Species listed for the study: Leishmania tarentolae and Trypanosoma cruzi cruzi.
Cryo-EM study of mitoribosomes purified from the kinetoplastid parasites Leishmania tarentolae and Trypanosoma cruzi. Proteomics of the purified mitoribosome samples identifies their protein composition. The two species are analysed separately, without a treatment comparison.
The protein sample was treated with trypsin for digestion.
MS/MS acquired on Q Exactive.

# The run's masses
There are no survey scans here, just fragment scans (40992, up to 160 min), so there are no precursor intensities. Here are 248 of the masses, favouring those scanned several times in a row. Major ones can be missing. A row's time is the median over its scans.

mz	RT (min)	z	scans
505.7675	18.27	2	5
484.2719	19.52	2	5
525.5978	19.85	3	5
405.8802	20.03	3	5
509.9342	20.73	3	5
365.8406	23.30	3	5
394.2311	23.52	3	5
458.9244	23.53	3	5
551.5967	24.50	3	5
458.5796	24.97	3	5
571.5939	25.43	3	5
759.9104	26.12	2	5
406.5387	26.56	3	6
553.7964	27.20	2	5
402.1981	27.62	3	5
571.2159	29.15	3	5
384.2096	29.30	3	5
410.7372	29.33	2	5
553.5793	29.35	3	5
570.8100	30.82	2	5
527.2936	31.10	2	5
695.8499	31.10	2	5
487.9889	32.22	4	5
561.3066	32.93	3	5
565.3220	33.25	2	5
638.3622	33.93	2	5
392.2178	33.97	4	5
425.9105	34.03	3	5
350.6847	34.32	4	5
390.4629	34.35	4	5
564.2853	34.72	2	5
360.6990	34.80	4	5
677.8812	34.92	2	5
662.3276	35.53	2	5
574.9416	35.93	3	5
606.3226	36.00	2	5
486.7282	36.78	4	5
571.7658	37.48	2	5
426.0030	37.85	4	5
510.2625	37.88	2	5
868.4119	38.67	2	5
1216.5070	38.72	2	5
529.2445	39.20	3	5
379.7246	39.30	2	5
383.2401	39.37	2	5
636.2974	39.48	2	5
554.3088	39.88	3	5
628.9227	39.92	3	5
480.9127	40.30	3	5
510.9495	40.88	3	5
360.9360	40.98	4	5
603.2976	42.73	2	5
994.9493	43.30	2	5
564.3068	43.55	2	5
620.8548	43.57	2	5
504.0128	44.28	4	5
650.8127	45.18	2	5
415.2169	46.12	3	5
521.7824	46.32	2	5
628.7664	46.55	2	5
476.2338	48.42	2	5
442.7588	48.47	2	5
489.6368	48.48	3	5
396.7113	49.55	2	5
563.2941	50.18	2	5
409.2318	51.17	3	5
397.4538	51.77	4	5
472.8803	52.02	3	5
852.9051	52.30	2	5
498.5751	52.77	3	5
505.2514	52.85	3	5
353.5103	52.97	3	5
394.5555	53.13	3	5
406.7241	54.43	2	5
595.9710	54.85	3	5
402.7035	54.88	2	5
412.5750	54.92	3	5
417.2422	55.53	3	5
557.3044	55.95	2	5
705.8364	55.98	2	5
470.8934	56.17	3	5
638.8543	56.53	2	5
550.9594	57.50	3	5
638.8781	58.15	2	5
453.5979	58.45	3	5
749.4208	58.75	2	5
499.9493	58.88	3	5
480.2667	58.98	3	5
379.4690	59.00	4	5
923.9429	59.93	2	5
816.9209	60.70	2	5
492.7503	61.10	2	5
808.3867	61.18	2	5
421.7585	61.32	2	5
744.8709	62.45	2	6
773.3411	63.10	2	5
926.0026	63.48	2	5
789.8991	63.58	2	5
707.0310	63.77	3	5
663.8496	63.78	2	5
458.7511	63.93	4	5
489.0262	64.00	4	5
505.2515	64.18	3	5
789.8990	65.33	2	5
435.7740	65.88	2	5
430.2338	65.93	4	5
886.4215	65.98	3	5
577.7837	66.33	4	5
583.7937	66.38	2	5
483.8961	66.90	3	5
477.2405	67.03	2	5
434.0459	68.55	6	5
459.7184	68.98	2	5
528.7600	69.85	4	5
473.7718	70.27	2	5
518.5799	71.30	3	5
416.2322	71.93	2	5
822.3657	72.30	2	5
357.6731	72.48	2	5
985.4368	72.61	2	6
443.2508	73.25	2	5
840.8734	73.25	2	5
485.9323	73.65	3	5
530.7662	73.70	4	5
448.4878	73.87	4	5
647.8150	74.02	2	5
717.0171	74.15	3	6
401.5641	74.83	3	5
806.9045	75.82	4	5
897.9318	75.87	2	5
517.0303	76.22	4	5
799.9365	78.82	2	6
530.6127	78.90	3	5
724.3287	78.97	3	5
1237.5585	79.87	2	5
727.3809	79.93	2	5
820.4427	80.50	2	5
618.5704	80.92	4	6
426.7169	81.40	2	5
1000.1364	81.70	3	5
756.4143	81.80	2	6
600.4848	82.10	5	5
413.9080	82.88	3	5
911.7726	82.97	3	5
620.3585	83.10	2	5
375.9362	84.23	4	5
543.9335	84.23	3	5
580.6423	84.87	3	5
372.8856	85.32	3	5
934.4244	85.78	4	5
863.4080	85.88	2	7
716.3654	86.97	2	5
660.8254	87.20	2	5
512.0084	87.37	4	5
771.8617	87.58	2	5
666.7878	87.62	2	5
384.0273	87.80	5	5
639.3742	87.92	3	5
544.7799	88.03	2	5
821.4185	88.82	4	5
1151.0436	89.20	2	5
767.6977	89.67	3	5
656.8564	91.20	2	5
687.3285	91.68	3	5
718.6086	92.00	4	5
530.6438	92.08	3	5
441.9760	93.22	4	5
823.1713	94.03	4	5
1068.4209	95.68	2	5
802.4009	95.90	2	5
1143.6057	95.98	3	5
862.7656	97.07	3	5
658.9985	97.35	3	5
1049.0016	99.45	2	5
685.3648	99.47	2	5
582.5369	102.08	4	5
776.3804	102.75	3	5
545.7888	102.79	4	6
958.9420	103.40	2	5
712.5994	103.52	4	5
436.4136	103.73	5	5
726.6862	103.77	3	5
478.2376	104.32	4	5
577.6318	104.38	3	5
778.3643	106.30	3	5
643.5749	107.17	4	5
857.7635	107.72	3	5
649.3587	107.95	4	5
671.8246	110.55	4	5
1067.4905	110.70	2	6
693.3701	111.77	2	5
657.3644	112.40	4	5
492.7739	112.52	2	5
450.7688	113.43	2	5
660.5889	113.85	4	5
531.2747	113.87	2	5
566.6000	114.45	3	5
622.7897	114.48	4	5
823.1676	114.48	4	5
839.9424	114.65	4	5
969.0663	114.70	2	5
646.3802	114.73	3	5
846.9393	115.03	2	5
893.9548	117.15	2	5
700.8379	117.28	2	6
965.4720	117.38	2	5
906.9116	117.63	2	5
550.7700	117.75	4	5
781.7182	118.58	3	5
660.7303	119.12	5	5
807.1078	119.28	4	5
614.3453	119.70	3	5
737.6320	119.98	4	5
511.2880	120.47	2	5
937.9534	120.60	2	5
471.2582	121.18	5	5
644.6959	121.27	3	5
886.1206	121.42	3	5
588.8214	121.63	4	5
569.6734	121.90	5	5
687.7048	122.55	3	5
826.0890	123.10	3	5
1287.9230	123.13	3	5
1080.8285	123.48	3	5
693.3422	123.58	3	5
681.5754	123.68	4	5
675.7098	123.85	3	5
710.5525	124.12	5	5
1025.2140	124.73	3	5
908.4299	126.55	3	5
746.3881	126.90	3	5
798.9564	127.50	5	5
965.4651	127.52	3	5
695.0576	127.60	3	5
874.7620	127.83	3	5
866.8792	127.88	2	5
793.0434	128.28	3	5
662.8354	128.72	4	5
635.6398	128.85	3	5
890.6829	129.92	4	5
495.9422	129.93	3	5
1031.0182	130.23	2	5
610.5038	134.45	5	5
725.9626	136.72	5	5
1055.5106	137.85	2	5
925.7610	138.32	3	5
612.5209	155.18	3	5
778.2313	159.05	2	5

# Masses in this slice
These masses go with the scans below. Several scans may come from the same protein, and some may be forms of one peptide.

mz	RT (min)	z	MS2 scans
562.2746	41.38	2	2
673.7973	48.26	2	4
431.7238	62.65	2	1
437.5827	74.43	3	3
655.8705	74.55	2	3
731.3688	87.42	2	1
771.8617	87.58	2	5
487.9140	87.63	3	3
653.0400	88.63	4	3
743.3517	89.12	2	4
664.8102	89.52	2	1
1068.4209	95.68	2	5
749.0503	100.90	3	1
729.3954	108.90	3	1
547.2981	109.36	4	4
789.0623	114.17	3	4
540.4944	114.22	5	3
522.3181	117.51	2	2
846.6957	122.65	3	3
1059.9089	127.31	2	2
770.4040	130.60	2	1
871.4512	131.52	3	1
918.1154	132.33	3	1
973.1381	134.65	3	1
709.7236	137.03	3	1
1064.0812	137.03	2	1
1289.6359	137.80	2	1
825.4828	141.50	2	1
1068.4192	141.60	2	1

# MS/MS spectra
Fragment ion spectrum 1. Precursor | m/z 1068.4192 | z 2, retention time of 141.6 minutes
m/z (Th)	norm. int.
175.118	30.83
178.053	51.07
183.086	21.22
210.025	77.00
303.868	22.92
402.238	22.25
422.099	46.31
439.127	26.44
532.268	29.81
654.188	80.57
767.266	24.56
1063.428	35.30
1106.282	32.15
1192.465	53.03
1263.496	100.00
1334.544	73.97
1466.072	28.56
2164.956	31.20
Fragment matches:
* 175.118 = y(1)
* 439.127 = b(3)
* 532.268 = y(4)
* 1063.428 = y(9)
* 1192.465 = y(10)
* 1263.496 = y(11)
* 1334.544 = y(12)
Peptide: C[Carbamidomethyl]YDYSLAAEDDEGDEVER
Confidence in the match: fairly confident
From: Superoxide dismutase, putative (LtaPh_3027600, A0A640KMR3)

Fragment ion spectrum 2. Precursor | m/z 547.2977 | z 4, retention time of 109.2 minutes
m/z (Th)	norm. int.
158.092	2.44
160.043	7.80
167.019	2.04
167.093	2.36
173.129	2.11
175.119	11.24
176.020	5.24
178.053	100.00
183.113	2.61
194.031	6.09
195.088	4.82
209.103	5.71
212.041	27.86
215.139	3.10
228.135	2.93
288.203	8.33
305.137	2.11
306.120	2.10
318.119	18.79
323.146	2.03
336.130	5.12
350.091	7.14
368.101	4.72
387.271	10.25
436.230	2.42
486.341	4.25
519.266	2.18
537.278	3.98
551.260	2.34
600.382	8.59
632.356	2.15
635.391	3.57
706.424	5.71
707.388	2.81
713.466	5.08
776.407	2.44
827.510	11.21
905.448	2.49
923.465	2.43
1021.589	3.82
Fragment matches:
* 158.092 = y(1)-NH3
* 175.119 = y(1)
* 228.135 = b(2)
* 288.203 = y(2)
* 323.146 = int NAH
* 387.271 = y(3)
* 436.230 = b(4)
* 486.341 = y(4)
* 519.266 = b(5)-H2O
* 537.278 = b(5)
* 600.382 = y(5)
* 632.356 = y(11)^2
* 707.388 = b(7)
* 713.466 = y(6)
* 776.407 = b(8)-H2O
* 827.510 = y(7)
* 905.448 = b(9)-H2O
* 923.465 = b(9)
* 1021.589 = y(9)
Peptide: LNAHTLGSELEGHNLNVVIR
Confidence in the match: confident
From: Superoxide dismutase, putative (LtaPh_3027600, A0A640KMR3)

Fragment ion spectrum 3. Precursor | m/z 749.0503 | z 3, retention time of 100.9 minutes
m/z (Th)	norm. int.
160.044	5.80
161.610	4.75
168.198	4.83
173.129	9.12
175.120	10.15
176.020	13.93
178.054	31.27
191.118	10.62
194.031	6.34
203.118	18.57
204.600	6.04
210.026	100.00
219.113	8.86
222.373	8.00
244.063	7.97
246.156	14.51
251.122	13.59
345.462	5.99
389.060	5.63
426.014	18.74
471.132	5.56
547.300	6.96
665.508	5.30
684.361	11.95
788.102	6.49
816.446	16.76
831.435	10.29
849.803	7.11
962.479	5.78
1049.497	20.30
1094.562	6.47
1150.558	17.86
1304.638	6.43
Fragment matches: none
Peptide: no confident match

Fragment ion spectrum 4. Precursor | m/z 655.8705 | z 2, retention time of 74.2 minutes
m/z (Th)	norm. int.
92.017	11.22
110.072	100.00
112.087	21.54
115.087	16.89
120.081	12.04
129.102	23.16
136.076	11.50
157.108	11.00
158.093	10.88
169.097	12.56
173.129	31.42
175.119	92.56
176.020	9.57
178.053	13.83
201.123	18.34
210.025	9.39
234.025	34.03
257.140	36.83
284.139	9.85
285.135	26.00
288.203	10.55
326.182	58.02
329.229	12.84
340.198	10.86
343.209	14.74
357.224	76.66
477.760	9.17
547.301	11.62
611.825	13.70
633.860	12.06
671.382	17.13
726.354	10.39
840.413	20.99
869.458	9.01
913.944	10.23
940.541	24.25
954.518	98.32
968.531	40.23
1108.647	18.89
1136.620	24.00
Fragment matches:
* 112.087 = immonium R-NH3
* 157.108 = y(1)-H2O
* 158.093 = y(1)-NH3
* 169.097 = int PA
* 173.129 = a(2)
* 175.119 = y(1)
* 201.123 = b(2)
* 284.139 = int PW
* 326.182 = y(3)-NH3
* 329.229 = a(3)
* 340.198 = b(3)-NH3
* 343.209 = y(3)
* 357.224 = b(3)
* 477.760 = y(9)^2
* 547.301 = y(10)-NH3^2
* 671.382 = y(7)
* 869.458 = b(8)
* 940.541 = a(9)
* 954.518 = y(9)
* 968.531 = b(9)
* 1136.620 = b(11)
Peptide: SLRPWGTAVPAR
Confidence in the match: confident
From: Superoxide dismutase, putative (LtaPh_3027600, A0A640KMR3)

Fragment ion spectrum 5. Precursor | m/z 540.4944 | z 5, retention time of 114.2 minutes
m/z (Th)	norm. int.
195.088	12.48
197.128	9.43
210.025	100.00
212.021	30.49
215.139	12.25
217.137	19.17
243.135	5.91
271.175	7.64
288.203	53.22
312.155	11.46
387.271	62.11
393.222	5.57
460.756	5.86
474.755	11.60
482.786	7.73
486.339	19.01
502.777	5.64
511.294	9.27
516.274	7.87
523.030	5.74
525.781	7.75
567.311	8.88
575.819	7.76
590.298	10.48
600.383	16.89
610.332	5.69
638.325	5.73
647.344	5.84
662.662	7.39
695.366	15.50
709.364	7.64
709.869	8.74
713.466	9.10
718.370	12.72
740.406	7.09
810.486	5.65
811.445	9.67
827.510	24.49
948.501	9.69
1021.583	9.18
Compared with scan 2, the neutral mass is about 512.27 Da heavier. Shared peaks include scan 2's y(2), y(3), y(4), y(5), y(6), y(7) and y(9). Moved by the same mass: that scan's b(2) to 740.406 (b(7) here), b(4) to 948.501 (b(9) here).
Fragment matches:
* 195.088 = int GH
* 197.128 = int TL-H2O
* 215.139 = int TL
* 243.135 = int EL
* 271.175 = y(2)-NH3
* 288.203 = y(2)
* 387.271 = y(3)
* 474.755 = b(9)^2
* 482.786 = y(8)^2
* 486.339 = y(4)
* 511.294 = y(9)^2
* 516.274 = b(10)-H2O^2
* 567.311 = y(10)-NH3^2
* 575.819 = y(10)^2
* 600.383 = y(5)
* 610.332 = b(12)^2
* 662.662 = b(19)^3
* 709.364 = b(14)-H2O^2
* 709.869 = b(14)-H2O^2 iso1
* 713.466 = y(6)
* 718.370 = b(14)^2
* 740.406 = b(7)
* 810.486 = y(7)-NH3
* 811.445 = b(8)
* 827.510 = y(7)
* 948.501 = b(9)
* 1021.583 = y(9)
Peptide: AAVDRLNAHTLGSELEGHNLNVVIR
Confidence in the match: confident
From: Superoxide dismutase, putative (LtaPh_3027600, A0A640KMR3)

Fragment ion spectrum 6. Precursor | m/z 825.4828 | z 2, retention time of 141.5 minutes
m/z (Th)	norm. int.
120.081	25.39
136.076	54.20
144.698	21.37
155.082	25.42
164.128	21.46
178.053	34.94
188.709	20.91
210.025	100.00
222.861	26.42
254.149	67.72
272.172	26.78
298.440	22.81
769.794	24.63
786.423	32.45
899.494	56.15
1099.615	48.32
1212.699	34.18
Fragment matches:
* 254.149 = int PGV
* 272.172 = y(2)
* 786.423 = y(7)
* 899.494 = y(8)
* 1099.615 = y(10)
* 1212.699 = y(11)
Peptide: ALPGVLSILSDLAQPR
Confidence in the match: fairly confident
From: RNase III domain-containing protein (LtaPh_2713600, A0A640KJA7)

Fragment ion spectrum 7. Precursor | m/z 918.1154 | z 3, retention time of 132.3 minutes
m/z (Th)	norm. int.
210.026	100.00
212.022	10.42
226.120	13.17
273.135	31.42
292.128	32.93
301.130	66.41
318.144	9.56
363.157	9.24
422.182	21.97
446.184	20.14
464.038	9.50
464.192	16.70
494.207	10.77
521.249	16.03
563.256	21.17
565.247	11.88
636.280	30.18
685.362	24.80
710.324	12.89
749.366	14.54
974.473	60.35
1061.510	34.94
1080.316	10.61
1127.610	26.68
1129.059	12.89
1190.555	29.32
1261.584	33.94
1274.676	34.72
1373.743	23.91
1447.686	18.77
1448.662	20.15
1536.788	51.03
Fragment matches:
* 292.128 = b(3)
* 422.182 = y(3)
* 494.207 = b(5)
* 521.249 = y(4)
* 565.247 = b(6)
* 636.280 = b(7)
* 749.366 = y(6)
* 974.473 = y(8)
* 1061.510 = y(9)
* 1190.555 = y(10)
* 1261.584 = y(11)
* 1447.686 = y(13)
Peptide: SGFMAAAPITSTAVSVAESPQEVVC[Carbamidomethyl]SR
Confidence in the match: fairly confident
From: Uncharacterized protein (LtaPh_2009600, A0A640KKF8)
Looks chimeric with: HYYVFSILEPNIEGR, charge 2, m/z 918.97; its peaks: b(2) 301.130, b(3) 464.192, y(6) 685.362, y(10) 1127.610, y(11) 1274.676, y(12) 1373.743

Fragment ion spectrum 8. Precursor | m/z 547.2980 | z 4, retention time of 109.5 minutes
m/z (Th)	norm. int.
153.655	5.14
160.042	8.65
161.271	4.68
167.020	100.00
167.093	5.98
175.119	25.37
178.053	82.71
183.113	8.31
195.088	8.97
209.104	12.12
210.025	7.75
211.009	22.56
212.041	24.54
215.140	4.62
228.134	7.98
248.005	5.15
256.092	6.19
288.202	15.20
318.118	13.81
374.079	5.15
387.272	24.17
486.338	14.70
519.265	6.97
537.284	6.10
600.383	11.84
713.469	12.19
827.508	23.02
The same precursor as scan 2 and at about the same time. Recurring here: that scan's b(5), y(1), y(2), y(3), y(4), y(5), y(6) and y(7).
Fragment matches:
* 175.119 = y(1)
* 228.134 = b(2)
* 288.202 = y(2)
* 387.272 = y(3)
* 486.338 = y(4)
* 519.265 = b(5)-H2O
* 537.284 = b(5)
* 600.383 = y(5)
* 713.469 = y(6)
* 827.508 = y(7)
Peptide: LNAHTLGSELEGHNLNVVIR
Confidence in the match: fairly confident
From: Superoxide dismutase, putative (LtaPh_3027600, A0A640KMR3)

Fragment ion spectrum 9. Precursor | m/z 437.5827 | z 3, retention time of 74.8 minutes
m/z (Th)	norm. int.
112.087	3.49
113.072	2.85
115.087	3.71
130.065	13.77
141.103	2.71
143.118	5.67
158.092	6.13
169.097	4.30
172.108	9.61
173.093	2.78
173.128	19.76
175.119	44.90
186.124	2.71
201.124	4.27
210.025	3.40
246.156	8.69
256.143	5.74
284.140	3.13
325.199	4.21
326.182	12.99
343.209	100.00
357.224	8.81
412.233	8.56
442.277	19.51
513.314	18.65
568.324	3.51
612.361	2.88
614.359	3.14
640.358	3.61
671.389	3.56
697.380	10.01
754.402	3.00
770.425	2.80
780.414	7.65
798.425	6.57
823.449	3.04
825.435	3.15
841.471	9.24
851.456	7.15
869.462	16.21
The same neutral mass as scan 4, at another charge. The peaks in common include scan 4's b(2), b(3), b(8), y(1), y(3) and y(7).
Fragment matches:
* 112.087 = immonium R-NH3
* 141.103 = int PA-CO
* 158.092 = y(1)-NH3
* 169.097 = int PA
* 172.108 = y(3)^2
* 173.093 = int TA
* 173.128 = a(2)
* 175.119 = y(1)
* 201.124 = b(2)
* 246.156 = y(2)
* 256.143 = int PW-CO
* 284.140 = int PW
* 325.199 = y(3)-H2O
* 326.182 = y(3)-NH3
* 343.209 = y(3)
* 357.224 = b(3)
* 442.277 = y(4)
* 513.314 = y(5)
* 612.361 = a(5)
* 614.359 = y(6)
* 640.358 = b(5)
* 671.389 = y(7)
* 697.380 = b(6)
* 770.425 = a(7)
* 780.414 = b(7)-H2O
* 798.425 = b(7)
* 841.471 = a(8)
* 851.456 = b(8)-H2O
* 869.462 = b(8)
Peptide: SLRPWGTAVPAR
Confidence in the match: confident
From: Superoxide dismutase, putative (LtaPh_3027600, A0A640KMR3)

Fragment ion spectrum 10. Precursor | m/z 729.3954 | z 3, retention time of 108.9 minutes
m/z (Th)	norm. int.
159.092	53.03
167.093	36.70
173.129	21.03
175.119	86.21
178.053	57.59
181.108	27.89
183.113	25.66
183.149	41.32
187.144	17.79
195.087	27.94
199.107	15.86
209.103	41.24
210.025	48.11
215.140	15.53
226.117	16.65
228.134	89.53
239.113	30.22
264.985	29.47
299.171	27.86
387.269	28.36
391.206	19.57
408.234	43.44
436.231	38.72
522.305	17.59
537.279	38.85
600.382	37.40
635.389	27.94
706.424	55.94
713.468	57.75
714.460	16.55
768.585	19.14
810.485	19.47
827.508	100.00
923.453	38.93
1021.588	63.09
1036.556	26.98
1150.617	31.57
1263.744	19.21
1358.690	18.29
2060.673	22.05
Same neutral mass as scan 8, in a different charge state. Shared peaks include scan 8's b(2), b(5), y(1), y(3), y(5), y(6) and y(7).
Fragment matches:
* 167.093 = int GH-CO
* 175.119 = y(1)
* 181.108 = int AH-CO
* 187.144 = int TL-CO
* 195.087 = int GH
* 209.103 = int AH
* 215.140 = int TL
* 228.134 = b(2)
* 239.113 = int HT
* 299.171 = b(3)
* 387.269 = y(3)
* 408.234 = a(4)
* 436.231 = b(4)
* 537.279 = b(5)
* 600.382 = y(5)
* 713.468 = y(6)
* 810.485 = y(7)-NH3
* 827.508 = y(7)
* 923.453 = b(9)
* 1021.588 = y(9)
Peptide: LNAHTLGSELEGHNLNVVIR
Confidence in the match: confident
From: Superoxide dismutase, putative (LtaPh_3027600, A0A640KMR3)

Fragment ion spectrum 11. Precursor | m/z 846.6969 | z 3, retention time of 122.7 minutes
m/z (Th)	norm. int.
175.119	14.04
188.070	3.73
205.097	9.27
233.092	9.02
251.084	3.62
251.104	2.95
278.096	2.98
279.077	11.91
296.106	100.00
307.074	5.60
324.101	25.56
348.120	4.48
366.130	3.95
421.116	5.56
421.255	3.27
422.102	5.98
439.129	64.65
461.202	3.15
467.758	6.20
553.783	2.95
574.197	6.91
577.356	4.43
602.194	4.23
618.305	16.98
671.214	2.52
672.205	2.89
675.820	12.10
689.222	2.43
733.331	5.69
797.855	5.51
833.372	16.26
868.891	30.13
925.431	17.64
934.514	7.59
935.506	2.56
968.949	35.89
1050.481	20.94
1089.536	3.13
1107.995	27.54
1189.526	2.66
Against scan 1, the neutral mass is about 402.25 Da heavier. Recurring here: that scan's b(3) and y(1). Moved by the same mass: scan 1's y(4) to 934.514 (y(7) here).
Fragment matches:
* 175.119 = y(1)
* 233.092 = int YS-H2O
* 251.104 = int YS
* 296.106 = a(2)
* 324.101 = b(2)
* 348.120 = int DYS-H2O
* 366.130 = int DYS
* 421.116 = b(3)-H2O
* 421.255 = y(3)
* 439.129 = b(3)
* 467.758 = y(7)^2
* 553.783 = y(9)^2
* 574.197 = a(4)
* 577.356 = y(4)
* 602.194 = b(4)
* 618.305 = y(10)^2
* 671.214 = b(5)-H2O
* 675.820 = y(11)^2
* 689.222 = b(5)
* 733.331 = y(12)^2
* 797.855 = y(13)^2
* 833.372 = y(14)^2
* 868.891 = y(15)^2
* 925.431 = y(16)^2
* 934.514 = y(7)
* 968.949 = y(17)^2
* 1050.481 = y(18)^2
* 1089.536 = y(9)-NH3
* 1107.995 = y(19)^2
* 1189.526 = y(20)^2
Peptide: C[Carbamidomethyl]YDYSLAAEDDEGDEVERFVR
Confidence in the match: confident
From: Superoxide dismutase, putative (LtaPh_3027600, A0A640KMR3)

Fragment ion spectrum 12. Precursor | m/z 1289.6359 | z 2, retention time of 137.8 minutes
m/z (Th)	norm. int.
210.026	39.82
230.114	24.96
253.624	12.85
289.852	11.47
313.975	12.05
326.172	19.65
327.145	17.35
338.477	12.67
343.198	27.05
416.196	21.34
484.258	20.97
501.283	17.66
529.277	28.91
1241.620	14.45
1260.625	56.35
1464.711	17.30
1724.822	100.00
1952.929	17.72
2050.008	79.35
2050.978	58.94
Fragment matches:
* 230.114 = int SAA
* 326.172 = int LPD
* 327.145 = b(3)-H2O
* 343.198 = int SAAL
* 416.196 = b(4)
* 501.283 = a(5)
* 529.277 = b(5)
* 1260.625 = y(12)
* 1464.711 = y(14)
* 1724.822 = y(16)
* 1952.929 = y(18)
* 2050.008 = y(19)
Peptide: WSAALPDIPYGFPESGPTVFAAER
Confidence in the match: fairly confident
From: Uncharacterized protein (LtaPh_2009600, A0A640KKF8)

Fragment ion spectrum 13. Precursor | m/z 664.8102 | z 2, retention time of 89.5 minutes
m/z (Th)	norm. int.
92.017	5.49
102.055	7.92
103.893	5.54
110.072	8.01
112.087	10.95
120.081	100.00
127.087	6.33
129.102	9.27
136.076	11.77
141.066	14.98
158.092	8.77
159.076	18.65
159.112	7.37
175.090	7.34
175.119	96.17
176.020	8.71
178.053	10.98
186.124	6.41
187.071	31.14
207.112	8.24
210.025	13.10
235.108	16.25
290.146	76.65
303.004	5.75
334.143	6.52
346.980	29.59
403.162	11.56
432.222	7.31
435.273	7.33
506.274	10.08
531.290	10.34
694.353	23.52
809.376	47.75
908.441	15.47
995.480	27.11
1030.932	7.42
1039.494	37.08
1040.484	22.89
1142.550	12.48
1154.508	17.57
Fragment matches:
* 102.055 = immonium E
* 112.087 = immonium R-NH3
* 120.081 = immonium F
* 136.076 = immonium Y
* 158.092 = y(1)-NH3
* 159.076 = a(2)
* 175.119 = y(1)
* 187.071 = b(2)
* 207.112 = int FS-CO
* 235.108 = int FS
* 334.143 = b(3)
* 403.162 = b(4)-H2O
* 432.222 = y(3)
* 531.290 = y(4)
* 694.353 = y(5)
* 809.376 = y(6)
* 908.441 = y(7)
* 995.480 = y(8)
* 1142.550 = y(9)
* 1154.508 = b(10)
Peptide: GEFSVDYVQER
Confidence in the match: confident
From: ADP-ribosylglycohydrolase (LtaPh_2826700, A0A640KKD3)

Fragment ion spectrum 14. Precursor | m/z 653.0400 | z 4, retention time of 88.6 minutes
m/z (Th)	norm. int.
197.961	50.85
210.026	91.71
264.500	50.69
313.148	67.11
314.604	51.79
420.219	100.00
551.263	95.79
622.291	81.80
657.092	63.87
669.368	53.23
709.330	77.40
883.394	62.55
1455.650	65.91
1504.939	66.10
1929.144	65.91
Fragment matches:
* 420.219 = y(4)
* 551.263 = y(5)
* 622.291 = y(6)
* 709.330 = y(7)
* 883.394 = y(9)
Peptide: HC[Carbamidomethyl]TVQQHLTTC[Carbamidomethyl]AASMSSSAMASSR
Confidence in the match: tentative
From: ADP-ribosylglycohydrolase (LtaPh_2826700, A0A640KKD3), if the peptide is right

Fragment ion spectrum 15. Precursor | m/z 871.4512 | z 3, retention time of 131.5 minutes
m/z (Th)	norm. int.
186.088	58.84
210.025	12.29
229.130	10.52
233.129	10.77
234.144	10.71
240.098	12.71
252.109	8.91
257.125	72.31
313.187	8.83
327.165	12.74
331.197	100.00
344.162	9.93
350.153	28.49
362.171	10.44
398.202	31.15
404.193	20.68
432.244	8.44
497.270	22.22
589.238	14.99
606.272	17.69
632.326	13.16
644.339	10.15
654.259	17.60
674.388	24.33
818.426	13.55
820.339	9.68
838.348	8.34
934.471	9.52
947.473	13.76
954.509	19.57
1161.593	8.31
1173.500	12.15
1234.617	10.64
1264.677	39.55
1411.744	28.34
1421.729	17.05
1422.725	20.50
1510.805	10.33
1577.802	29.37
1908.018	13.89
Fragment matches:
* 186.088 = b(2)
* 229.130 = a(3)
* 234.144 = y(2)
* 240.098 = b(3)-NH3
* 257.125 = b(3)
* 313.187 = y(3)-H2O
* 327.165 = int PGTA
* 331.197 = y(3)
* 350.153 = int AFM
* 398.202 = int PGTAA
* 404.193 = b(4)
* 497.270 = int PGTAAV
* 589.238 = b(6)-NH3
* 606.272 = b(6)
* 674.388 = y(6)
* 818.426 = y(15)-NH3^2
* 954.509 = y(18)^2
* 1264.677 = y(11)
* 1411.744 = y(12)
* 1510.805 = y(13)
* 1908.018 = y(18)
Peptide: NAAFMAVPGTAAVFPEHVQPFVPSK
Confidence in the match: fairly confident
From: ADP-ribosylglycohydrolase (LtaPh_2826700, A0A640KKD3)

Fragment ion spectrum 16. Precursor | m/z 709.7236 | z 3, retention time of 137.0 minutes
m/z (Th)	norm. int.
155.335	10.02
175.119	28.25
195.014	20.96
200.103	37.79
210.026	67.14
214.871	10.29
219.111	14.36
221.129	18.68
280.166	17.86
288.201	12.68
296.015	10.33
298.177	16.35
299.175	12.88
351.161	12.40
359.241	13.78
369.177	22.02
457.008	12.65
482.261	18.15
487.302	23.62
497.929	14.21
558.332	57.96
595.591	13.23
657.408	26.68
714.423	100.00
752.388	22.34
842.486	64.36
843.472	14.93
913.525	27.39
Fragment matches:
* 175.119 = y(1)
* 200.103 = int AQ
* 219.111 = int FA
* 280.166 = int PVT-H2O
* 288.201 = y(2)
* 298.177 = int PVT
* 359.241 = y(3)
* 369.177 = b(4)-H2O
* 482.261 = b(5)-H2O
* 487.302 = y(4)
* 558.332 = y(5)
* 657.408 = y(6)
* 714.423 = y(7)
* 752.388 = b(8)-H2O
* 842.486 = y(8)
* 913.525 = y(9)
Peptide: EGLSIAQAPVTFAQGVAQAIR
Confidence in the match: fairly confident
From: ADP-ribosylglycohydrolase (LtaPh_2826700, A0A640KKD3)

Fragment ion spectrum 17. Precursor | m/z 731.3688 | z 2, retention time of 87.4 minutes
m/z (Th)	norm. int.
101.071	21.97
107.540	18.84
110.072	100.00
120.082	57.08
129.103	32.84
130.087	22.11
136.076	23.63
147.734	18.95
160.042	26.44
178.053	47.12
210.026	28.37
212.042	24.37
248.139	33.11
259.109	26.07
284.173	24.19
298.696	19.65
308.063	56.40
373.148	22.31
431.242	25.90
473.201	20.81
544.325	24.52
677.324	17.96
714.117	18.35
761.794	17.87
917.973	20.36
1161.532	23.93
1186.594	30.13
Fragment matches:
* 101.071 = a(1)
* 110.072 = immonium H
* 120.082 = immonium F
* 129.103 = y(1)-H2O
* 130.087 = y(1)-NH3
* 136.076 = immonium Y
* 248.139 = a(2)
* 259.109 = b(2)-NH3
* 284.173 = y(2)
* 373.148 = b(3)-H2O
* 431.242 = y(3)
* 473.201 = b(4)-NH3
* 544.325 = y(4)
* 1161.532 = b(9)-NH3
* 1186.594 = y(9)
Peptide: QFDVQYHIFHK
Confidence in the match: fairly confident
From: Superoxide dismutase, putative (LtaPh_3027600, A0A640KMR3)

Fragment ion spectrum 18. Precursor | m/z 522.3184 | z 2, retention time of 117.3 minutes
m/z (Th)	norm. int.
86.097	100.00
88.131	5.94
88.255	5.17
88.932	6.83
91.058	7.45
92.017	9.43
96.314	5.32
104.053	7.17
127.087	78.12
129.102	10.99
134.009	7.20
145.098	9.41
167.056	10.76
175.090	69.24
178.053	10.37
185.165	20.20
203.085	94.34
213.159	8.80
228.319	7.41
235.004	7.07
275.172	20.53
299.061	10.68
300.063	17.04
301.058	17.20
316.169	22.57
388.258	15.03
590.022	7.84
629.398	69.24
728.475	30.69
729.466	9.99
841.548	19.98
Fragment matches:
* 86.097 = immonium L/I
* 104.053 = immonium M
* 129.102 = y(1)-H2O
* 175.090 = a(2)
* 185.165 = int LV-CO
* 203.085 = b(2)
* 213.159 = int LV
* 275.172 = y(3)
* 316.169 = b(3)
* 388.258 = y(4)
* 629.398 = y(7)
* 841.548 = y(9)
Peptide: AMLVGALLGAK
Confidence in the match: confident
From: ADP-ribosylglycohydrolase (LtaPh_2826700, A0A640KKD3)

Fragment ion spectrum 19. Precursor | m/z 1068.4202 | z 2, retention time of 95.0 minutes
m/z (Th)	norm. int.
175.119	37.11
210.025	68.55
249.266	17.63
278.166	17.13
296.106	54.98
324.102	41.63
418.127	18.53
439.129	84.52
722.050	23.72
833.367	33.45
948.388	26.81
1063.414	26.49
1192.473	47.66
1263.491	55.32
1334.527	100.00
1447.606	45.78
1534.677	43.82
Same precursor as scan 1, but 47 min earlier. The peaks in common include scan 1's b(3), y(1), y(9), y(10), y(11) and y(12).
Fragment matches:
* 175.119 = y(1)
* 296.106 = a(2)
* 324.102 = b(2)
* 439.129 = b(3)
* 833.367 = y(7)
* 948.388 = y(8)
* 1063.414 = y(9)
* 1192.473 = y(10)
* 1263.491 = y(11)
* 1334.527 = y(12)
* 1447.606 = y(13)
* 1534.677 = y(14)
Peptide: C[Carbamidomethyl]YDYSLAAEDDEGDEVER
Confidence in the match: confident
From: Superoxide dismutase, putative (LtaPh_3027600, A0A640KMR3)

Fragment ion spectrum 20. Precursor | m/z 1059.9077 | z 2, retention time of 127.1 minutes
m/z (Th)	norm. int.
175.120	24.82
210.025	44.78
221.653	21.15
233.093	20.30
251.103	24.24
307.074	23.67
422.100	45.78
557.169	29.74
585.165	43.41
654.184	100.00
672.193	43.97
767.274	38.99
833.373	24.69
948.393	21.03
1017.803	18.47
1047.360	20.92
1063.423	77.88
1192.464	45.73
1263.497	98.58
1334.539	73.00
Compared with scan 1, this peptide measures about 17.02 Da lighter. Recurring here: scan 1's y(1), y(9), y(10), y(11) and y(12). Moved by the same mass: that scan's b(3) to 422.100.
Fragment matches:
* 175.120 = y(1)
* 233.093 = int YS-H2O
* 251.103 = int YS
* 307.074 = b(2)
* 422.100 = b(3)
* 557.169 = a(4)
* 585.165 = b(4)
* 654.184 = b(5)-H2O
* 672.193 = b(5)
* 767.274 = b(6)-H2O
* 833.373 = y(7)
* 948.393 = y(8)
* 1063.423 = y(9)
* 1192.464 = y(10)
* 1263.497 = y(11)
* 1334.539 = y(12)
Peptide: C[Pyro-carbamidomethyl]YDYSLAAEDDEGDEVER
Confidence in the match: leaning
From: Superoxide dismutase, putative (LtaPh_3027600, A0A640KMR3), if the peptide is right

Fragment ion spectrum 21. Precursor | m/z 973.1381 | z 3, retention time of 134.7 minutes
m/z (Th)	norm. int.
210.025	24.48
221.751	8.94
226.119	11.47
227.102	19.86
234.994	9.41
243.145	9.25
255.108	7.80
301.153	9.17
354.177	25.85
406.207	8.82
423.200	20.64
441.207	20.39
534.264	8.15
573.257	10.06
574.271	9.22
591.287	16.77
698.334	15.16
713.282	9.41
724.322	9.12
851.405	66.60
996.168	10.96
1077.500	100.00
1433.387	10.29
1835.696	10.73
Fragment matches:
* 226.119 = int PAG
* 227.102 = int PE
* 354.177 = int PAGQ
* 406.207 = y(3)
* 441.207 = int PAGQS
* 534.264 = y(5)
* 574.271 = y(6)-NH3
* 591.287 = y(6)
* 698.334 = b(6)-NH3
* 851.405 = y(8)
* 1077.500 = y(10)
Peptide: GLMNWLSSQGNVPAGQSLPEPYGAGC[Carbamidomethyl]VK
Confidence in the match: tentative
From: RNase III domain-containing protein (LtaPh_2713600, A0A640KJA7), if the peptide is right

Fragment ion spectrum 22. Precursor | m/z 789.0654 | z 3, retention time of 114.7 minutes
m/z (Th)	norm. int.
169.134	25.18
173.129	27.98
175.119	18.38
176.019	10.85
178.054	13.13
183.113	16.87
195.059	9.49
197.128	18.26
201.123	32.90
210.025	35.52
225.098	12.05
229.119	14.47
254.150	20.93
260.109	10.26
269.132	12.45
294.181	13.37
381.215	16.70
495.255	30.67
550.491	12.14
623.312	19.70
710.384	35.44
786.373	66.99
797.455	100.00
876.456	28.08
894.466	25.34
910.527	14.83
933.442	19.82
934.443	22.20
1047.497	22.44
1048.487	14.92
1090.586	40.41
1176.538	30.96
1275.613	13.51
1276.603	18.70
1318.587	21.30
Fragment matches:
* 169.134 = int PV-CO
* 173.129 = a(2)
* 183.113 = b(2)-H2O
* 197.128 = int PV
* 201.123 = b(2)
* 225.098 = int SH
* 229.119 = int VE
* 254.150 = b(3)-H2O
* 294.181 = y(2)
* 381.215 = y(3)
* 495.255 = y(4)
* 623.312 = y(5)
* 710.384 = b(7)
* 786.373 = y(6)
* 876.456 = b(9)-H2O
* 894.466 = b(9)
* 933.442 = y(7)
* 934.443 = y(7) iso1
* 1047.497 = y(8)
* 1090.586 = b(11)
* 1176.538 = y(9)
* 1275.613 = y(10)
Peptide: VTALSHTPSPVVENFYQNSFK
Confidence in the match: confident
From: ADP-ribosylglycohydrolase (LtaPh_2826700, A0A640KKD3)

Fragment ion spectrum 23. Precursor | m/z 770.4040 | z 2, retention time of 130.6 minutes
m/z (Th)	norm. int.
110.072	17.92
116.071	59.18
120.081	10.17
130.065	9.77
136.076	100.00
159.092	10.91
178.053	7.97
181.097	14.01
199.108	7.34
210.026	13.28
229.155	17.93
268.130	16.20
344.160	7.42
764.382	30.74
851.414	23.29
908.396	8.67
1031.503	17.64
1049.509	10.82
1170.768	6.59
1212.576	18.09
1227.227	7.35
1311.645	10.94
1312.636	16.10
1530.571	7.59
Fragment matches:
* 110.072 = immonium H
* 116.071 = y(1)
* 136.076 = immonium Y
* 159.092 = immonium W
* 181.097 = int PT-H2O
* 199.108 = int PT
* 229.155 = y(2)
* 764.382 = b(7)
* 851.414 = b(8)
* 1031.503 = b(10)-H2O
* 1049.509 = b(10)
* 1212.576 = b(11)
* 1311.645 = b(12)
Peptide: HAANAWISPTYVLP
Confidence in the match: fairly confident
From: Uncharacterized protein (LtaPh_2009600, A0A640KKF8)

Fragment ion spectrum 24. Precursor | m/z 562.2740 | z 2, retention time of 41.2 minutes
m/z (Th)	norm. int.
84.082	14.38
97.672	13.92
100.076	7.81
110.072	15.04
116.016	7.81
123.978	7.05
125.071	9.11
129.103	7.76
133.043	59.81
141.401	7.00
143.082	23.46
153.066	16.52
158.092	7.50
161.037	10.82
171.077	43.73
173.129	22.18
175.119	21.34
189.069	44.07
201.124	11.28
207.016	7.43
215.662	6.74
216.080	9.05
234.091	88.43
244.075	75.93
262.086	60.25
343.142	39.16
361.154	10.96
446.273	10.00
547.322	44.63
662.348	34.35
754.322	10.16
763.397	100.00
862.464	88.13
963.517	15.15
Fragment matches:
* 133.043 = a(1)
* 158.092 = y(1)-NH3
* 173.129 = int TV-CO
* 175.119 = y(1)
* 201.124 = int TV
* 234.091 = a(2)
* 244.075 = b(2)-H2O
* 262.086 = b(2)
* 343.142 = b(3)-H2O
* 361.154 = b(3)
* 446.273 = y(4)
* 547.322 = y(5)
* 662.348 = y(6)
* 763.397 = y(7)
* 862.464 = y(8)
* 963.517 = y(9)
Peptide: C[Carbamidomethyl]TVTDTATVR
Confidence in the match: confident
From: ADP-ribosylglycohydrolase (LtaPh_2826700, A0A640KKD3)

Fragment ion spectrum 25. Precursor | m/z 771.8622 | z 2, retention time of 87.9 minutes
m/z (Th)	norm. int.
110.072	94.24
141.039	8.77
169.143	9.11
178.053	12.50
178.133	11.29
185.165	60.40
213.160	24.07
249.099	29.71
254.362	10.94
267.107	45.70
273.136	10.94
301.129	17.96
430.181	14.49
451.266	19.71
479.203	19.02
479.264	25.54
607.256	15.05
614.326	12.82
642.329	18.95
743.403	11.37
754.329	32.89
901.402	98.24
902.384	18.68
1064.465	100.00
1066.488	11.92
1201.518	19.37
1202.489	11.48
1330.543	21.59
Fragment matches:
* 110.072 = immonium H
* 185.165 = a(2)
* 213.160 = b(2)
* 249.099 = int EH-H2O
* 267.107 = int EH
* 273.136 = int HY-CO
* 301.129 = int HY
* 451.266 = a(4)
* 479.203 = y(4)
* 479.264 = b(4)
* 607.256 = y(5)
* 614.326 = a(5)
* 642.329 = b(5)
* 754.329 = y(6)
* 901.402 = y(7)
* 1064.465 = y(8)
* 1201.518 = y(9)
* 1330.543 = y(10)
Peptide: LVEHYFFQC[Carbamidomethyl]SRG
Confidence in the match: confident
From: Superoxide dismutase, putative (LtaPh_3027600, A0A640KMR3)

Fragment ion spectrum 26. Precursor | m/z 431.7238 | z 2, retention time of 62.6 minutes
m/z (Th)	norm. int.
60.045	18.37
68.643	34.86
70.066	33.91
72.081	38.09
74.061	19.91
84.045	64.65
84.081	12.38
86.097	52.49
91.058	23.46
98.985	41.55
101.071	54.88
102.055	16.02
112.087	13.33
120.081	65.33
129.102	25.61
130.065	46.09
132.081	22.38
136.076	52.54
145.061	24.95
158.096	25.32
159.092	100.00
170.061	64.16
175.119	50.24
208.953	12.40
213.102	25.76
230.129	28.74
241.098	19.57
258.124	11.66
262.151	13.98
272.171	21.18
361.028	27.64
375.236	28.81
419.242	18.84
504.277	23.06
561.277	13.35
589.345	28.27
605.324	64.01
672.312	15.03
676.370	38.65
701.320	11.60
Fragment matches:
* 60.045 = immonium S
* 74.061 = immonium T
* 84.045 = immonium E-H2O
* 86.097 = immonium L/I
* 102.055 = immonium E
* 112.087 = immonium R-NH3
* 159.092 = immonium W
* 175.119 = y(1)
* 230.129 = a(2)
* 258.124 = b(2)
* 262.151 = y(2)
* 375.236 = y(3)
* 504.277 = y(4)
* 605.324 = y(5)
Peptide: WATELSR
Confidence in the match: confident
From: RNase III domain-containing protein (LtaPh_2713600, A0A640KJA7)

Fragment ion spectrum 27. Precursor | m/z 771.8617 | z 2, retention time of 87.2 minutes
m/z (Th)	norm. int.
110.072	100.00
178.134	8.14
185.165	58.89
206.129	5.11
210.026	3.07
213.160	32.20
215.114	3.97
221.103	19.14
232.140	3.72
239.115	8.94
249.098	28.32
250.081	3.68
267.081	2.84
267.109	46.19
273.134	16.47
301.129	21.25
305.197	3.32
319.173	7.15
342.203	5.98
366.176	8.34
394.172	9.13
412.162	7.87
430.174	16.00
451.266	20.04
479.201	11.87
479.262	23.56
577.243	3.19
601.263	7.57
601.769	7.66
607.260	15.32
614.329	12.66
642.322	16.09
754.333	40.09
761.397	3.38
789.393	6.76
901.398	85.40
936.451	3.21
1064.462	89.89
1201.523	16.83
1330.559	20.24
Same precursor as scan 25. The peaks in common include scan 25's b(5), y(4), y(5), y(6), y(7), y(8), y(9) and y(10).
Fragment matches:
* 110.072 = immonium H
* 185.165 = a(2)
* 213.160 = b(2)
* 215.114 = y(2)-NH3
* 232.140 = y(2)
* 239.115 = int EH-CO
* 249.098 = int EH-H2O
* 267.109 = int EH
* 273.134 = int HY-CO
* 301.129 = int HY
* 319.173 = y(3)
* 342.203 = b(3)
* 366.176 = int VEH
* 412.162 = int EHY-H2O
* 430.174 = int EHY
* 451.266 = a(4)
* 479.201 = y(4)
* 479.262 = b(4)
* 577.243 = int EHYF
* 601.263 = y(9)^2
* 601.769 = y(9)^2 iso1
* 607.260 = y(5)
* 614.329 = a(5)
* 642.322 = b(5)
* 754.333 = y(6)
* 761.397 = a(6)
* 789.393 = b(6)
* 901.398 = y(7)
* 936.451 = b(7)
* 1064.462 = y(8)
* 1201.523 = y(9)
* 1330.559 = y(10)
Peptide: LVEHYFFQC[Carbamidomethyl]SRG
Confidence in the match: confident
From: Superoxide dismutase, putative (LtaPh_3027600, A0A640KMR3)

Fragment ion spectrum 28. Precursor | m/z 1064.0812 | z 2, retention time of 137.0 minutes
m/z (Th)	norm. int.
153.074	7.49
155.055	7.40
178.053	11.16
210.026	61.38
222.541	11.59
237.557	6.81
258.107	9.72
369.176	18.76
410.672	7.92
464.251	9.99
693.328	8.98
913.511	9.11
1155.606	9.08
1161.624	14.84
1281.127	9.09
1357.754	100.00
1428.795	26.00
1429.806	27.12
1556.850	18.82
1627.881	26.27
Fragment matches:
* 369.176 = b(4)-H2O
* 913.511 = y(9)
* 1161.624 = y(11)
* 1357.754 = y(13)
* 1428.795 = y(14)
* 1429.806 = y(14) iso1
* 1556.850 = y(15)
* 1627.881 = y(16)
Peptide: EGLSIAQAPVTFAQGVAQAIR
Confidence in the match: fairly confident
From: ADP-ribosylglycohydrolase (LtaPh_2826700, A0A640KKD3)

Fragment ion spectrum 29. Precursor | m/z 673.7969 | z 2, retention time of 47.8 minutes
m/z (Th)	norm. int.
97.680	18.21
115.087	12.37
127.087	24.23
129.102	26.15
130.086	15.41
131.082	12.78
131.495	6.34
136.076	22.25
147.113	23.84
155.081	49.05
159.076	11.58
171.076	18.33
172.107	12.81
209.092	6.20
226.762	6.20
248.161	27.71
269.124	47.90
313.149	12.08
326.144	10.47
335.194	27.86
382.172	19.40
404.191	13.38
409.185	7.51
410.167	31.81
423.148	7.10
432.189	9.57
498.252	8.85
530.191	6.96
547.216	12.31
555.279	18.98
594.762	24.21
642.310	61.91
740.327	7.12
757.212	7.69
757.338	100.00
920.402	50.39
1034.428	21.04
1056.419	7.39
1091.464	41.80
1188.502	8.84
Fragment matches: none
Peptide: not identified

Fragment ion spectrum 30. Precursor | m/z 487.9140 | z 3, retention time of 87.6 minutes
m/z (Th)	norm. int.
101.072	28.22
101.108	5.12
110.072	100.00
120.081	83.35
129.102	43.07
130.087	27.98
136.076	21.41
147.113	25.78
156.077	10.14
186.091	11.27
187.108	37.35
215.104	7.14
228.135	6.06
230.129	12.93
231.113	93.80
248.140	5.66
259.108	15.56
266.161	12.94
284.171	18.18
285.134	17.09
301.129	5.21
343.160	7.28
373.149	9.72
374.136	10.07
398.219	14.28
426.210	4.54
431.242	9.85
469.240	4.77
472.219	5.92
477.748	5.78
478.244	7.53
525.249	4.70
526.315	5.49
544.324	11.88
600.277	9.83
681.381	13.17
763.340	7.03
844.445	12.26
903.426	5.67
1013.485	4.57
The same neutral mass as scan 17, in a different charge state and at about the same time. The peaks in common include that scan's y(2), y(3) and y(4).
Fragment matches:
* 101.072 = a(1)
* 101.108 = immonium K
* 110.072 = immonium H
* 120.081 = immonium F
* 129.102 = y(1)-H2O
* 130.087 = y(1)-NH3
* 136.076 = immonium Y
* 147.113 = y(1)
* 187.108 = int DV-CO
* 215.104 = int DV
* 228.135 = int VQ
* 248.140 = a(2)
* 259.108 = b(2)-NH3
* 266.161 = y(2)-H2O
* 284.171 = y(2)
* 285.134 = int FH
* 301.129 = int YH
* 343.160 = int DVQ
* 373.149 = b(3)-H2O
* 374.136 = b(3)-NH3
* 398.219 = int HIF
* 431.242 = y(3)
* 472.219 = b(4)-H2O
* 478.244 = y(7)-NH3^2
* 526.315 = y(4)-H2O
* 544.324 = y(4)
* 600.277 = b(5)-H2O
* 681.381 = y(5)
* 763.340 = b(6)-H2O
* 844.445 = y(6)
* 1013.485 = b(8)-H2O
Peptide: QFDVQYHIFHK
Confidence in the match: confident
From: Superoxide dismutase, putative (LtaPh_3027600, A0A640KMR3)

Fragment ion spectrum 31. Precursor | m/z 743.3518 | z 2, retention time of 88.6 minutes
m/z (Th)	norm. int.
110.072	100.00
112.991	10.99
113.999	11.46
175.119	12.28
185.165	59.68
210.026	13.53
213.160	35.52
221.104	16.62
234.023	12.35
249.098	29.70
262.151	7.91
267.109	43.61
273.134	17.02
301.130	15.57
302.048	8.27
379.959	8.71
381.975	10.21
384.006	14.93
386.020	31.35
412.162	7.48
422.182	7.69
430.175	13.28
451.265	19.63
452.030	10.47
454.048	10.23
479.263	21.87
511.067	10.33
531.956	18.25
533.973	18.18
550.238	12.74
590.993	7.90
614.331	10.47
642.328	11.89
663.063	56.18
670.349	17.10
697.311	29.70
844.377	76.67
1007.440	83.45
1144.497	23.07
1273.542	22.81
Relative to scan 27, the neutral mass is about 57.02 Da lighter. Recurring here: that scan's b(2), b(4) and b(5). Moved by the same mass: that scan's y(2) to 175.119 (y(1) here), y(3) to 262.151 (y(2) here), y(4) to 422.182 (y(3) here), y(5) to 550.238 (y(4) here), y(6) to 697.311 (y(5) here).
Fragment matches:
* 110.072 = immonium H
* 175.119 = y(1)
* 185.165 = a(2)
* 213.160 = b(2)
* 249.098 = int EH-H2O
* 262.151 = y(2)
* 267.109 = int EH
* 273.134 = int HY-CO
* 301.130 = int HY
* 412.162 = int EHY-H2O
* 422.182 = y(3)
* 430.175 = int EHY
* 451.265 = a(4)
* 479.263 = b(4)
* 550.238 = y(4)
* 614.331 = a(5)
* 642.328 = b(5)
* 697.311 = y(5)
* 844.377 = y(6)
* 1007.440 = y(7)
* 1144.497 = y(8)
* 1273.542 = y(9)
Peptide: LVEHYFFQC[Carbamidomethyl]SR
Confidence in the match: confident
From: Superoxide dismutase, putative (LtaPh_3027600, A0A640KMR3)

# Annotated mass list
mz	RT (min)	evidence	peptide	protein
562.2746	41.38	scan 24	C[Carbamidomethyl]TVTDTATVR	ADP-ribosylglycohydrolase (A0A640KKD3)
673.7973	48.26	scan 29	unknown	-
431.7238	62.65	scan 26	WATELSR	RNase III domain-containing protein (A0A640KJA7)
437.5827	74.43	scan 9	SLRPWGTAVPAR	Superoxide dismutase, putative (A0A640KMR3)
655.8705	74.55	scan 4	SLRPWGTAVPAR	Superoxide dismutase, putative (A0A640KMR3)
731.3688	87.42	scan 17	QFDVQYHIFHK	Superoxide dismutase, putative (A0A640KMR3)
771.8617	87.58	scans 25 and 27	LVEHYFFQC[Carbamidomethyl]SRG	Superoxide dismutase, putative (A0A640KMR3)
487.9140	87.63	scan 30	QFDVQYHIFHK	Superoxide dismutase, putative (A0A640KMR3)
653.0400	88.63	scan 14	HC[Carbamidomethyl]TVQQHLTTC[Carbamidomethyl]AASMSSSAMASSR (uncertain)	ADP-ribosylglycohydrolase (A0A640KKD3), if the peptide is right
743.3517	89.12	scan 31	LVEHYFFQC[Carbamidomethyl]SR	Superoxide dismutase, putative (A0A640KMR3)
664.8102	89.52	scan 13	GEFSVDYVQER	ADP-ribosylglycohydrolase (A0A640KKD3)
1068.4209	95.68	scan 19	C[Carbamidomethyl]YDYSLAAEDDEGDEVER	Superoxide dismutase, putative (A0A640KMR3)
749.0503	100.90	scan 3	unknown	-
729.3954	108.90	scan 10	LNAHTLGSELEGHNLNVVIR	Superoxide dismutase, putative (A0A640KMR3)
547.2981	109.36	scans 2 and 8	LNAHTLGSELEGHNLNVVIR	Superoxide dismutase, putative (A0A640KMR3)
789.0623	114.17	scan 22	VTALSHTPSPVVENFYQNSFK	ADP-ribosylglycohydrolase (A0A640KKD3)
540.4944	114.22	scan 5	AAVDRLNAHTLGSELEGHNLNVVIR	Superoxide dismutase, putative (A0A640KMR3)
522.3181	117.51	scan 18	AMLVGALLGAK	ADP-ribosylglycohydrolase (A0A640KKD3)
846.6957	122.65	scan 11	C[Carbamidomethyl]YDYSLAAEDDEGDEVERFVR	Superoxide dismutase, putative (A0A640KMR3)
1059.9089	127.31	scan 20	C[Pyro-carbamidomethyl]YDYSLAAEDDEGDEVER (uncertain)	Superoxide dismutase, putative (A0A640KMR3), if the peptide is right
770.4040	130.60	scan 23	HAANAWISPTYVLP	Uncharacterized protein (A0A640KKF8)
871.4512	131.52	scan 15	NAAFMAVPGTAAVFPEHVQPFVPSK	ADP-ribosylglycohydrolase (A0A640KKD3)
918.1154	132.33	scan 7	SGFMAAAPITSTAVSVAESPQEVVC[Carbamidomethyl]SR	Uncharacterized protein (A0A640KKF8)
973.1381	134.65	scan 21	GLMNWLSSQGNVPAGQSLPEPYGAGC[Carbamidomethyl]VK (uncertain)	RNase III domain-containing protein (A0A640KJA7), if the peptide is right
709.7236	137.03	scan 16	EGLSIAQAPVTFAQGVAQAIR	ADP-ribosylglycohydrolase (A0A640KKD3)
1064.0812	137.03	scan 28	EGLSIAQAPVTFAQGVAQAIR	ADP-ribosylglycohydrolase (A0A640KKD3)
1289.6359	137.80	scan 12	WSAALPDIPYGFPESGPTVFAAER	Uncharacterized protein (A0A640KKF8)
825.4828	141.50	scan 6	ALPGVLSILSDLAQPR	RNase III domain-containing protein (A0A640KJA7)
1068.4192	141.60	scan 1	C[Carbamidomethyl]YDYSLAAEDDEGDEVER	Superoxide dismutase, putative (A0A640KMR3)

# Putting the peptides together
- Scans 1, 2, 4, 5, 8, 9, 10, 11, 17, 19, 25, 27, 30 and 31: 8 peptides of Superoxide dismutase, putative (LtaPh_3027600, A0A640KMR3). These scans cover residues 76-111, 138-149, 227-247 and 257-268 of its 268 residues. Scan 20 may belong here too.
- Scans 6 and 26: 2 peptides of RNase III domain-containing protein (LtaPh_2713600, A0A640KJA7). These scans cover residues 9-24 and 51-57 of its 225 residues. Scan 21 may belong here too.
- Scans 7, 12 and 23: 3 peptides of Uncharacterized protein (LtaPh_2009600, A0A640KKF8). These scans cover residues 80-103, 380-406 and 700-713 of its 713 residues.
- Scans 13, 15, 16, 18, 22, 24 and 28: 6 peptides of ADP-ribosylglycohydrolase (LtaPh_2826700, A0A640KKD3). These scans cover residues 2-22, 146-156, 270-294, 334-364 and 373-383 of its 420 residues. Scan 14 may belong here too.